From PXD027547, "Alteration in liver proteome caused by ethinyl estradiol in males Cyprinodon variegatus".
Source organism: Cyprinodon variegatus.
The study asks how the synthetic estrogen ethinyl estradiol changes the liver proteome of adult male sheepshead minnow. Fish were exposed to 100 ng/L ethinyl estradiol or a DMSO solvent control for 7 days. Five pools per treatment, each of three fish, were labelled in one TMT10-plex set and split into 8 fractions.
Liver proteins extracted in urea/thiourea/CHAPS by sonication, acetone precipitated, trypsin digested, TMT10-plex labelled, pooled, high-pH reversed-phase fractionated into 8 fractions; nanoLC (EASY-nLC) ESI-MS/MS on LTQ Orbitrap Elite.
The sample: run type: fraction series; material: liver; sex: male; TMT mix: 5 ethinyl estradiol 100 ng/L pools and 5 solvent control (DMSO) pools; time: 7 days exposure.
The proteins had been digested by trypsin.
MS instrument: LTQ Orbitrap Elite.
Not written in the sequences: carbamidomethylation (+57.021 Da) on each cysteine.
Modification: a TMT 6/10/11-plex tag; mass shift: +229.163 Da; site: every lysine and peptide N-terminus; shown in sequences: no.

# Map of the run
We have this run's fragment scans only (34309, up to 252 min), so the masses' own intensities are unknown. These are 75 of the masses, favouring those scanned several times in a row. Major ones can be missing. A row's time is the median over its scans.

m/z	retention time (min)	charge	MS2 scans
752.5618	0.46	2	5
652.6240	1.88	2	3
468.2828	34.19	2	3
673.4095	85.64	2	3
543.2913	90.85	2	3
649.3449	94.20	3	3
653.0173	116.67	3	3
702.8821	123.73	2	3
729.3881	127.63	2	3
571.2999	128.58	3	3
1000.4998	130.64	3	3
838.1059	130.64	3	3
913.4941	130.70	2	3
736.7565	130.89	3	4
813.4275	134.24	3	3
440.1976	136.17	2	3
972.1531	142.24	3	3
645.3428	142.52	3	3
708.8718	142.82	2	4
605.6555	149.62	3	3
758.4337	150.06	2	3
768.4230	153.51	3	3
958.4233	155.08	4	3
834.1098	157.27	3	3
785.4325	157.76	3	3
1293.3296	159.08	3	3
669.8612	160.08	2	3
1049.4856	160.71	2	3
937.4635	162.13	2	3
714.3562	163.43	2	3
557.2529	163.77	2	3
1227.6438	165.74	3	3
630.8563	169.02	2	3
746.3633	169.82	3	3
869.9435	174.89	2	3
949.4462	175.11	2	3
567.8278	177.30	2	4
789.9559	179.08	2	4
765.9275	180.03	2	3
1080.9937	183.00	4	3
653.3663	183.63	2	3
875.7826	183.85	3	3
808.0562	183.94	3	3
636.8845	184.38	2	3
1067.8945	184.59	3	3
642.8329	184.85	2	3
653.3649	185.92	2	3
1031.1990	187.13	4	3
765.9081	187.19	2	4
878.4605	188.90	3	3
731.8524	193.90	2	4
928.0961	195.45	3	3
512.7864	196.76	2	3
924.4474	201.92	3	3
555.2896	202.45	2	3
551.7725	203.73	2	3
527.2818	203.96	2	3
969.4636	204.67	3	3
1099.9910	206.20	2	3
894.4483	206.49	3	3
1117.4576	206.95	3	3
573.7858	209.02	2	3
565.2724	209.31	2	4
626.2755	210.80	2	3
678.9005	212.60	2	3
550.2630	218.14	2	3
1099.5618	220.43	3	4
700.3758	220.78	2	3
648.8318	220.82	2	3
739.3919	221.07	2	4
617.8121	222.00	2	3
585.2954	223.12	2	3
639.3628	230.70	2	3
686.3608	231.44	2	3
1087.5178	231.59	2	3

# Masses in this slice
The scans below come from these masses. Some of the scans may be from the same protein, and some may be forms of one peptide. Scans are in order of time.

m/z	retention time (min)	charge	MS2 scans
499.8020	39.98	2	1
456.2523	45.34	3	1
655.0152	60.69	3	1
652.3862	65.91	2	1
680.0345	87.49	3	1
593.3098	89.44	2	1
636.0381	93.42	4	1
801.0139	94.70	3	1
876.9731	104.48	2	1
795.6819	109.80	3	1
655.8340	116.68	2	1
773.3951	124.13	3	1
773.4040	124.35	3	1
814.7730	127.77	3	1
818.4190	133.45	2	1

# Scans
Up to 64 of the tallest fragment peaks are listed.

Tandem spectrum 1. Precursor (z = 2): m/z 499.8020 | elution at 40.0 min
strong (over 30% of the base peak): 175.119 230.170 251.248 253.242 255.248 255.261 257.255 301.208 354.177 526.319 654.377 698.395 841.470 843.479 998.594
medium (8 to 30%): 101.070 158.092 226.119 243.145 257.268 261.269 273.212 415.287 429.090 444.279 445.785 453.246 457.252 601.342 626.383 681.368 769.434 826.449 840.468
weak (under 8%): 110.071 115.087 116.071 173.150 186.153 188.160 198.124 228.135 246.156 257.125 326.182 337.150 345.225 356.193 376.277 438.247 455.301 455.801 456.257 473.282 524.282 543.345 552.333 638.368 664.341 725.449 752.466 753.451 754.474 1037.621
Peak labels: 175.119 y1+ +R, 246.156 y2+ +A, 345.225 y3+ +V, 473.282 y4+ +Q, 601.342 y5+ +Q, 698.395 y6+ +P, 301.208 b1+ +A, 526.319 b3+ +PQ, 654.377 b4+ +Q, 753.451 b5+ +V, 158.092 y1-NH3+, 456.257 y4-NH3+, 681.368 y6-NH3+, 273.212 a1+, 626.383 a4+, 725.449 a5+, 998.594 precursor+, 354.177 int(PQQ), 356.193 int(QQV), 453.246 int(PQQV), 524.282 int(PQQVA), 101.070 imm(Q), 230.170 whole tag
Candidates:
1) APQQVAR, probability 99%
Source protein: Adenylosuccinate lyase (A0A3Q2CBI9)

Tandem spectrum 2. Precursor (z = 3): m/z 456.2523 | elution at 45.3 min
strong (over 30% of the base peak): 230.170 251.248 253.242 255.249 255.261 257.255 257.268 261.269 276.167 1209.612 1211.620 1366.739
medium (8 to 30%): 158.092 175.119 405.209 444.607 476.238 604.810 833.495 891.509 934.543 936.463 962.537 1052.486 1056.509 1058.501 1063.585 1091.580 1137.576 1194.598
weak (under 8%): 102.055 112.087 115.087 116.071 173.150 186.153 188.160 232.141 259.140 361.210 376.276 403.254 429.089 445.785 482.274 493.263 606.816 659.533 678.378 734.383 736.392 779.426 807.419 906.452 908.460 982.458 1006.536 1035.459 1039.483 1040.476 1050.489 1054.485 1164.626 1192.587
Peak labels: 175.119 y1+ +R, 276.167 y2+ +T, 405.209 y3+ +E, 891.509 y5+ +KE, 1006.536 y6+ +D, 361.210 b1+ +M, 476.238 b2+ +D, 833.495 b3+ +K, 962.537 b4+ +E, 1091.580 b5+ +E, 158.092 y1-NH3+, 259.140 y2-NH3+, 934.543 a4+, 1063.585 a5+, 1366.739 precursor+, 102.055 imm(E), 112.087 imm(R-NH3), 230.170 whole tag
Candidates:
1) MDKEETR, probability 99%
Source protein: Calumenin b (A0A3Q2CDK3)

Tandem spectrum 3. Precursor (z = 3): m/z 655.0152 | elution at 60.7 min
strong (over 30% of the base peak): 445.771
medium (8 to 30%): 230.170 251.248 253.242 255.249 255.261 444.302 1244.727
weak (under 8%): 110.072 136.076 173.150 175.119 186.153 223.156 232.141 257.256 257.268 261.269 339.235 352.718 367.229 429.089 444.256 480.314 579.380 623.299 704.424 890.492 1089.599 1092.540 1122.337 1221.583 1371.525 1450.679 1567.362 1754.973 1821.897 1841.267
Peak labels: 175.119 y1+ +R, 232.141 y2+ +G, 704.424 y4+ +KD, 352.718 y4++, 890.492 y6+ +AD, 1092.540 y8+ +SD, 1221.583 y9+ +E, 367.229 b1+ +H, 480.314 b2+ +L, 579.380 b3+ +V, 339.235 a1+, 110.072 imm(H), 136.076 imm(Y), 230.170 whole tag
Candidates:
1) HLVYESDADKDGR, probability 90%
Source protein: Calumenin b (A0A3Q2CDK3)

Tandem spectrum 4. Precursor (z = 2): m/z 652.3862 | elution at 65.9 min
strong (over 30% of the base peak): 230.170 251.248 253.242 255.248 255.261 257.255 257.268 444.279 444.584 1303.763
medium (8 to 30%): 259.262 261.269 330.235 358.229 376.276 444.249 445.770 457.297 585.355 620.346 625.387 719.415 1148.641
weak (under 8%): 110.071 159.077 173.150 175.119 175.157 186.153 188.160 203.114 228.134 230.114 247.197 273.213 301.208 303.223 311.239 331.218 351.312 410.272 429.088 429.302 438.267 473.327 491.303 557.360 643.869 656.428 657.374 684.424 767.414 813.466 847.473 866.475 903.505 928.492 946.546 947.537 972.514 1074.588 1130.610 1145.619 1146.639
Peak labels: 376.276 y1+ +K, 491.303 y2+ +D, 620.346 y3+ +E, 719.415 y4+ +V, 847.473 y5+ +Q, 946.546 y6+ +V, 358.229 b1+ +Q, 457.297 b2+ +V, 585.355 b3+ +Q, 684.424 b4+ +V, 813.466 b5+ +E, 928.492 b6+ +D, 330.235 a1+, 429.302 a2+, 557.360 a3+, 656.428 a4+, 643.869 precursor-NH3++, 1303.763 precursor+, 230.170 whole tag
Candidates:
1) QVQVEDK, probability 99%
Source protein: Cytochrome P450 2K4-like (A0A3Q2DC04)

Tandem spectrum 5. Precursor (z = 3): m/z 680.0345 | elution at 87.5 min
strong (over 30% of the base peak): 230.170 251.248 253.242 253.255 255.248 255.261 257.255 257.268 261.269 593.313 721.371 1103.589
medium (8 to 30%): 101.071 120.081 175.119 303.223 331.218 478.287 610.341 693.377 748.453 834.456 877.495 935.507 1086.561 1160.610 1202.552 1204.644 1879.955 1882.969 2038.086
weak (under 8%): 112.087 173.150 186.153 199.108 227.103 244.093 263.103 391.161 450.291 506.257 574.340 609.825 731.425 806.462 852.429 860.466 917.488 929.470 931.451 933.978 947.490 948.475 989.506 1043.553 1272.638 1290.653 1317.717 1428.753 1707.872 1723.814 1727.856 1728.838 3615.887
Peak labels: 175.119 y1+ +R, 748.453 y4+ +SKE, 877.495 y5+ +E, 1103.589 y7+ +PE, 1204.644 y8+ +T, 1317.717 y9+ +L, 1707.872 y12+ +FDQ, 331.218 b1+ +T, 478.287 b2+ +F, 593.313 b3+ +D, 721.371 b4+ +Q, 834.456 b5+ +L, 935.507 b6+ +T, 1290.653 b9+ +PEE, 731.425 y4-NH3+, 860.466 y5-NH3+, 989.506 y6-NH3+, 1086.561 y7-NH3+, 1428.753 y10-NH3+, 917.488 b6-H2O+, 1272.638 b9-H2O+, 303.223 a1+, 450.291 a2+, 693.377 a4+, 806.462 a5+, 2038.086 precursor+, 391.161 int(FDQ), 574.340 int(ESK), 101.071 imm(Q), 112.087 imm(R-NH3), 120.081 imm(F), 230.170 whole tag
Candidates:
1) TFDQLTPEESKER, probability 99%
Source protein: Calumenin b (A0A3Q2CDK3)

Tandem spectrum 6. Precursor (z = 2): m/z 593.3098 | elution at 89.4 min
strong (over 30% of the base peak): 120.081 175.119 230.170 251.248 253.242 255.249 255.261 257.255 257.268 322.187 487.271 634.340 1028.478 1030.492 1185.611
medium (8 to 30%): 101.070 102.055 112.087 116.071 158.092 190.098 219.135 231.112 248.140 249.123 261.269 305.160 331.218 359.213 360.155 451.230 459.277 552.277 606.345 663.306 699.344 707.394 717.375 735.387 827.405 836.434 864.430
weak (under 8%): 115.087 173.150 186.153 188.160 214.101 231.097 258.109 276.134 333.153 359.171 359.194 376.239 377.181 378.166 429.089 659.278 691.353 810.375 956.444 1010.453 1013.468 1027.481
Peak labels: 175.119 y1+ +R, 322.187 y2+ +F, 451.230 y3+ +E, 552.277 y4+ +T, 699.344 y5+ +F, 827.405 y6+ +Q, 359.213 b1+ +E, 487.271 b2+ +Q, 634.340 b3+ +F, 735.387 b4+ +T, 864.430 b5+ +E, 158.092 y1-NH3+, 305.160 y2-NH3+, 810.375 y6-NH3+, 717.375 b4-H2O+, 331.218 a1+, 459.277 a2+, 606.345 a3+, 707.394 a4+, 836.434 a5+, 1185.611 precursor+, 359.171 int(QFT-H2O), 360.155 int(FTE-H2O), 377.181 int(QFT), 378.166 int(FTE), 101.070 imm(Q), 102.055 imm(E), 112.087 imm(R-NH3), 120.081 imm(F), 230.170 whole tag
Candidates:
1) EQFTEFR, probability 99%
Source protein: Calumenin b (A0A3Q2CDK3)

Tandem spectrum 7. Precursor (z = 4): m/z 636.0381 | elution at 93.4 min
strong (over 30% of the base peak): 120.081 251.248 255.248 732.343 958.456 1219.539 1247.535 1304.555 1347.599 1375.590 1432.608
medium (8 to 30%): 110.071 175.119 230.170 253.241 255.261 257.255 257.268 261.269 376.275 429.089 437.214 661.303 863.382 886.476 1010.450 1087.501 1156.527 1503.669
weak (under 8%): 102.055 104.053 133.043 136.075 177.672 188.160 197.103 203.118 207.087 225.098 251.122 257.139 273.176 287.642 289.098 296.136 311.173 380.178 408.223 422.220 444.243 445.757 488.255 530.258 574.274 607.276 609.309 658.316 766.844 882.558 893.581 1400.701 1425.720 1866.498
Peak labels: 175.119 y1+ +R, 437.214 y3+ +FD, 574.274 y4+ +H, 287.642 y4++, 661.303 y5+ +S, 732.343 y6+ +A, 863.382 y7+ +M, 1010.450 y8+ +F, 422.220 b5++, 958.456 b6+ +D, 1087.501 b7+ +E, 1247.535 b8+ +C, 1304.555 b9+ +G, 1375.590 b10+ +A, 1432.608 b11+ +G, 658.316 b3-NH3+, 1219.539 a8+, 1347.599 a10+, 197.103 int(SH-CO), 207.087 int(SH-H2O), 225.098 int(SH), 289.098 int(CGA), 296.136 int(ASH), 102.055 imm(E), 104.053 imm(M), 110.071 imm(H), 120.081 imm(F), 133.043 imm(C(cam)), 230.170 whole tag
Candidates:
1) RECPADECGAGVFMASHFDR, probability 99%
Source protein: Ubiquitin-ribosomal protein eS31 fusion protein (A0A3Q2CF72)

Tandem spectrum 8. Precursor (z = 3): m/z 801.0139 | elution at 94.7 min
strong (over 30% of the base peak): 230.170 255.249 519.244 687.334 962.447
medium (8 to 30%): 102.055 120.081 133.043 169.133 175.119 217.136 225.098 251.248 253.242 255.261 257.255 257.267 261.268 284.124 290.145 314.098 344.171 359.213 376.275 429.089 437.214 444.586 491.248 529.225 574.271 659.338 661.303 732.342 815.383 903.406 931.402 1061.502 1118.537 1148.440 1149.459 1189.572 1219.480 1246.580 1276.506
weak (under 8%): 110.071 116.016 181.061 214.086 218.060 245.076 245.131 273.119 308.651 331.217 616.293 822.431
Against scan 7, this peptide measures about 140.10 Da lighter. The peaks in common include that scan's y1+, y3+, y4+, y5+ and y6+.
Peak labels: 175.119 y1+ +R, 290.145 y2+ +D, 437.214 y3+ +F, 574.271 y4+ +H, 661.303 y5+ +S, 732.342 y6+ +A, 359.213 b1+ +E, 519.244 b2+ +C, 616.293 b3+ +P, 687.334 b4+ +A, 931.402 b6+ +DE, 1148.440 b8+ +CG, 1219.480 b9+ +A, 1276.506 b10+ +G, 273.119 y2-NH3+, 815.383 y7-CH4SO+, 962.447 y8-CH4SO+, 1118.537 y10-CH4SO+, 1189.572 y11-CH4SO+, 331.217 a1+, 491.248 a2+, 659.338 a4+, 903.406 a6+, 218.060 int(CG), 225.098 int(SH), 245.076 int(DE), 284.124 int(PAD), 102.055 imm(E), 110.071 imm(H), 120.081 imm(F), 133.043 imm(C(cam)), 230.170 whole tag
Candidates:
1) ECPADECGAGVFM[Oxidation]ASHFDR, probability 99%
Source protein: Ubiquitin-ribosomal protein eS31 fusion protein (A0A3Q2CF72)

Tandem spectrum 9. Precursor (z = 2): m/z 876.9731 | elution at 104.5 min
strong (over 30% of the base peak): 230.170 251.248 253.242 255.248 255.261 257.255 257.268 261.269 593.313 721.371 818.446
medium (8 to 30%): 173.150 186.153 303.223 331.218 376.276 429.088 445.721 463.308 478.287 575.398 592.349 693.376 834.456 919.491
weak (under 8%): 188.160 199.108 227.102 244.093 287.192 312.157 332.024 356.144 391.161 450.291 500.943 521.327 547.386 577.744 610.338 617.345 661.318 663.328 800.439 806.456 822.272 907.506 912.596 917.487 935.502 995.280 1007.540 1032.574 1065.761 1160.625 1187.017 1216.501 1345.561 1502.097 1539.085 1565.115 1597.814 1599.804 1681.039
Relative to scan 5, the neutral mass is about 285.15 Da lighter. The peaks in common include that scan's b1+, b2+, b3+, b4+, b5+ and b6+. Shifted by that mass: scan 5's y4+ to 463.308 (y2+ here), y5+ to 592.349 (y3+ here), y7+ to 818.446 (y5+ here), y8+ to 919.491 (y6+ here).
Peak labels: 376.276 y1+ +K, 463.308 y2+ +S, 592.349 y3+ +E, 818.446 y5+ +PE, 919.491 y6+ +T, 331.218 b1+ +T, 478.287 b2+ +F, 593.313 b3+ +D, 721.371 b4+ +Q, 834.456 b5+ +L, 935.502 b6+ +T, 800.439 y5-H2O+, 917.487 b6-H2O+, 303.223 a1+, 450.291 a2+, 693.376 a4+, 806.456 a5+, 907.506 a6+, 356.144 int(PEE), 391.161 int(FDQ), 230.170 whole tag
Candidates:
1) TFDQLTPEESK, probability 99%
Source protein: Calumenin b (A0A3Q2CDK3)

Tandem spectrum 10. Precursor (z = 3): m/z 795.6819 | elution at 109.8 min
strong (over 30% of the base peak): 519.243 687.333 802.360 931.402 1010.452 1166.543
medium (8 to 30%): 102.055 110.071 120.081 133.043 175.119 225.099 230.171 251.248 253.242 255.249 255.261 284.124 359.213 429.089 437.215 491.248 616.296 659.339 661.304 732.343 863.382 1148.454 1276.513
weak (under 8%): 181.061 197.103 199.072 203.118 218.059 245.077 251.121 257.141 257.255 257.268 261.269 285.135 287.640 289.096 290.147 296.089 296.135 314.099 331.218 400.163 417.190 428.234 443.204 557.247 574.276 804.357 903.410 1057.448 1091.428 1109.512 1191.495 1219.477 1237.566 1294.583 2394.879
Against scan 8, the neutral mass is about 16.00 Da lighter. Recurring here: scan 8's b8+, b10+, y1+, y2+, y3+, y4+, y5+ and y6+.
Peak labels: 175.119 y1+ +R, 290.147 y2+ +D, 437.215 y3+ +F, 574.276 y4+ +H, 287.640 y4++, 661.304 y5+ +S, 732.343 y6+ +A, 863.382 y7+ +M, 1010.452 y8+ +F, 1109.512 y9+ +V, 1166.543 y10+ +G, 1237.566 y11+ +A, 359.213 b1+ +E, 519.243 b2+ +C, 616.296 b3+ +P, 687.333 b4+ +A, 802.360 b5+ +D, 931.402 b6+ +E, 1091.428 b7+ +C, 1148.454 b8+ +G, 1276.513 b10+ +AG, 557.247 y4-NH3+, 331.218 a1+, 491.248 a2+, 659.339 a4+, 903.410 a6+, 197.103 int(SH-CO), 218.059 int(CG), 225.099 int(SH), 245.077 int(DE), 257.141 int(HF-CO), 284.124 int(PAD), 285.135 int(HF), 289.096 int(CGA), 296.135 int(ASH), 400.163 int(HFD), 443.204 int(ASHF), 102.055 imm(E), 110.071 imm(H), 120.081 imm(F), 133.043 imm(C(cam)), 230.171 whole tag
Candidates:
1) ECPADECGAGVFMASHFDR, probability 99%
Source protein: Ubiquitin-ribosomal protein eS31 fusion protein (A0A3Q2CF72)

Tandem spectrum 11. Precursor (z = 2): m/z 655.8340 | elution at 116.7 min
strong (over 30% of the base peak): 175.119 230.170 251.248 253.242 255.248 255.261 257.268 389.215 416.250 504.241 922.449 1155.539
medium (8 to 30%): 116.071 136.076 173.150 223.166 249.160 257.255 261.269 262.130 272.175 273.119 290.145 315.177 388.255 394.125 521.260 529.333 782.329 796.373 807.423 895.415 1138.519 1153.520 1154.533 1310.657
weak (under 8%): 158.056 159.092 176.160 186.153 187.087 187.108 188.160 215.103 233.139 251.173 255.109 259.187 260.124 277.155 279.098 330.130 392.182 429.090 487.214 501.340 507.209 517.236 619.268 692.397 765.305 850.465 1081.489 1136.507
Peak labels: 175.119 y1+ +R, 290.145 y2+ +D, 389.215 y3+ +V, 504.241 y4+ +D, 619.268 y5+ +D, 782.329 y6+ +Y, 895.415 y7+ +I, 416.250 b1+ +W, 529.333 b2+ +I, 692.397 b3+ +Y, 807.423 b4+ +D, 922.449 b5+ +D, 273.119 y2-NH3+, 487.214 y4-NH3+, 765.305 y6-NH3+, 388.255 a1+, 501.340 a2+, 1310.657 precursor+, 330.130 int(DDV), 392.182 int(IYD), 394.125 int(YDD), 507.209 int(IYDD), 136.076 imm(Y), 159.092 imm(W), 230.170 whole tag
Candidates:
1) WIYDDVDR, probability 99%
Source protein: Calumenin b (A0A3Q2CDK3)

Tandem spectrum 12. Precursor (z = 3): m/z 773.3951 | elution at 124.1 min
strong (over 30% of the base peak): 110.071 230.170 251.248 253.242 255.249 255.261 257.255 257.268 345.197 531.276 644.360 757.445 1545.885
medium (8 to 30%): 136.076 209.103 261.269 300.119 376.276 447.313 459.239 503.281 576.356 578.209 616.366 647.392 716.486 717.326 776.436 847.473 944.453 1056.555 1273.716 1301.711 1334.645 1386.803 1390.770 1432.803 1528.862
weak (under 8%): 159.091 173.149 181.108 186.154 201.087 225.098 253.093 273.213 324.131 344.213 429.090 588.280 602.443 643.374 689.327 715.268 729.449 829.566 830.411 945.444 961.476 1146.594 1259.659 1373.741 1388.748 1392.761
Peak labels: 376.276 y1+ +K, 447.313 y2+ +A, 576.356 y3+ +E, 647.392 y4+ +A, 776.436 y5+ +E, 847.473 y6+ +A, 689.327 y10++, 345.197 b1+ +D, 531.276 b2+ +W, 644.360 b3+ +I, 757.445 b4+ +L, 1056.555 b7+ +PSD, 1334.645 b9+ +YD, 503.281 a2+, 616.366 a3+, 729.449 a4+, 300.119 int(PSD), 324.131 int(DHA), 578.209 int(PSDYD), 715.268 int(PSDYDH), 110.071 imm(H), 136.076 imm(Y), 159.091 imm(W), 230.170 whole tag
Candidates:
1) DWILPSDYDHAEAEAK, probability 99%
Source protein: Calumenin b (A0A3Q2CDK3)

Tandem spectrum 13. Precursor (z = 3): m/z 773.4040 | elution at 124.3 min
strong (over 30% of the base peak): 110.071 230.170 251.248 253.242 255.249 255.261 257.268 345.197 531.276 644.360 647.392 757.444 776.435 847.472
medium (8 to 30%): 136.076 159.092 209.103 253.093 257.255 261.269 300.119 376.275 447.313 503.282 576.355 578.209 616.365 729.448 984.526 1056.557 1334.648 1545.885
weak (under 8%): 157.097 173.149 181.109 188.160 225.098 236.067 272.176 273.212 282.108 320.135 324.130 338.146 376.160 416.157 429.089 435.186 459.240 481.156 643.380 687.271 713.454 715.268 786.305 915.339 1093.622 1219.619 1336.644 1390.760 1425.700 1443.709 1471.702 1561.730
Same precursor as scan 12 and at about the same time. Recurring here: scan 12's b7+, b9+, y1+, y2+, y3+, y4+, y5+ and y6+.
Peak labels: 376.275 y1+ +K, 447.313 y2+ +A, 576.355 y3+ +E, 647.392 y4+ +A, 776.435 y5+ +E, 847.472 y6+ +A, 984.526 y7+ +H, 1561.730 y12+, 345.197 b1+ +D, 531.276 b2+ +W, 644.360 b3+ +I, 757.444 b4+ +L, 1056.557 b7+ +PSD, 1219.619 b8+ +Y, 1334.648 b9+ +D, 1471.702 b10+ +H, 503.282 a2+, 616.365 a3+, 729.448 a4+, 1443.709 a10+, 181.109 int(HA-CO), 209.103 int(HA), 225.098 int(DH-CO), 253.093 int(DH), 282.108 int(PSD-H2O), 300.119 int(PSD), 320.135 int(HAE-H2O), 324.130 int(DHA), 338.146 int(HAE), 416.157 int(YDH), 481.156 int(SDYD), 578.209 int(PSDYD), 715.268 int(PSDYDH), 110.071 imm(H), 136.076 imm(Y), 159.092 imm(W), 230.170 whole tag
Candidates:
1) DWILPSDYDHAEAEAK, probability 90%
Source protein: Calumenin b (A0A3Q2CDK3)

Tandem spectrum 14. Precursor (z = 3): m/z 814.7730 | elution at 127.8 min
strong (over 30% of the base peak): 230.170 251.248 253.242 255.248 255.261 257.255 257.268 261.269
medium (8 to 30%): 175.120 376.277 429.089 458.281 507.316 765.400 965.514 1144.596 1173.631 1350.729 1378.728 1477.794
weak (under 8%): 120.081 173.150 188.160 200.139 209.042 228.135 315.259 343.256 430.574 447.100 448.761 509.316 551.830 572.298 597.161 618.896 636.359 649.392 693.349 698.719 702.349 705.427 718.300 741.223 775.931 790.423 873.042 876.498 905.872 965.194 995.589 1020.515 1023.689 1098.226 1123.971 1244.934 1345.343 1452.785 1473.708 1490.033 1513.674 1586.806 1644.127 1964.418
Peak labels: 376.277 y1+ +K, 507.316 y2+ +M, 636.359 y3+ +E, 765.400 y4+ +E, 965.514 y6+ +TV, 343.256 b1+ +I, 458.281 b2+ +D, 702.349 b4+ +ED, 1378.728 b8+, 1477.794 b9+ +V, 315.259 a1+, 1350.729 a8+, 120.081 imm(F), 230.170 whole tag
Candidates:
1) IDEDKDGFVTVEEMK, probability 90%
Source protein: Calumenin b (A0A3Q2CDK3)

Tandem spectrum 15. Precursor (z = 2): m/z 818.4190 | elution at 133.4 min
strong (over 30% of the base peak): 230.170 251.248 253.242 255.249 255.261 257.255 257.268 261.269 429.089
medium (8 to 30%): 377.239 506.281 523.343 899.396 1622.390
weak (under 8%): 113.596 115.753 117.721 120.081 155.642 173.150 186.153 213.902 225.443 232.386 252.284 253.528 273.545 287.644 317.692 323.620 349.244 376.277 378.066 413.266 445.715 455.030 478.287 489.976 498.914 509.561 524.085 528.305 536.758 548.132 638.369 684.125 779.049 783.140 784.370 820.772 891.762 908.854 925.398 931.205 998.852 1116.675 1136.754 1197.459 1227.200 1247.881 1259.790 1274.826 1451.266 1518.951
Peak labels: 376.277 y1+ +K, 523.343 y2+ +F, 638.369 y3+ +D, 377.239 b1+ +F, 506.281 b2+ +E, 784.370 b4+ +YD, 899.396 b5+ +D, 349.244 a1+, 478.287 a2+, 120.081 imm(F), 230.170 whole tag
Candidates:
1) FEYDDVDFK, probability 90%
Source protein: Cytochrome P450 2K4-like (A0A3Q2DC04)

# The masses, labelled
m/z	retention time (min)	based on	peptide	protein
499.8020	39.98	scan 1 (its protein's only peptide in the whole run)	APQQVAR	Adenylosuccinate lyase (A0A3Q2CBI9) (rests on one peptide)
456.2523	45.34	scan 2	MDKEETR	Calumenin b (A0A3Q2CDK3)
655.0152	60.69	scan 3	HLVYESDADKDGR	Calumenin b (A0A3Q2CDK3)
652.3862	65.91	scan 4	QVQVEDK	Cytochrome P450 2K4-like (A0A3Q2DC04)
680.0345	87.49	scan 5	TFDQLTPEESKER	Calumenin b (A0A3Q2CDK3)
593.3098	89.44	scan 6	EQFTEFR	Calumenin b (A0A3Q2CDK3)
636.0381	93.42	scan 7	RECPADECGAGVFMASHFDR	Ubiquitin-ribosomal protein eS31 fusion protein (A0A3Q2CF72)
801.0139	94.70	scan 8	ECPADECGAGVFM[Oxidation]ASHFDR	Ubiquitin-ribosomal protein eS31 fusion protein (A0A3Q2CF72)
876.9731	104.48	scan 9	TFDQLTPEESK	Calumenin b (A0A3Q2CDK3)
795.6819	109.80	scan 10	ECPADECGAGVFMASHFDR	Ubiquitin-ribosomal protein eS31 fusion protein (A0A3Q2CF72)
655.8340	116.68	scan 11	WIYDDVDR	Calumenin b (A0A3Q2CDK3)
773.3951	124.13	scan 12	DWILPSDYDHAEAEAK	Calumenin b (A0A3Q2CDK3)
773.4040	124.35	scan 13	DWILPSDYDHAEAEAK	Calumenin b (A0A3Q2CDK3)
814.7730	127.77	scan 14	IDEDKDGFVTVEEMK	Calumenin b (A0A3Q2CDK3)
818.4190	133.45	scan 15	FEYDDVDFK	Cytochrome P450 2K4-like (A0A3Q2DC04)

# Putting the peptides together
- Scans 2, 3, 5, 6, 9, 11, 12, 13 and 14: 8 peptides of Calumenin b (A0A3Q2CDK3). These scans cover residues 60-72, 80-94, 104-111, 235-241 and 249-284 of its 315 residues.
- Scans 4 and 15: 2 peptides of Cytochrome P450 2K4-like (A0A3Q2DC04). These scans cover residues 205-213 and 355-361 of its 511 residues.
- Scans 7, 8 and 10: 2 peptides of Ubiquitin-ribosomal protein eS31 fusion protein (A0A3Q2CF72). These scans cover residues 144-163 of its 181 residues.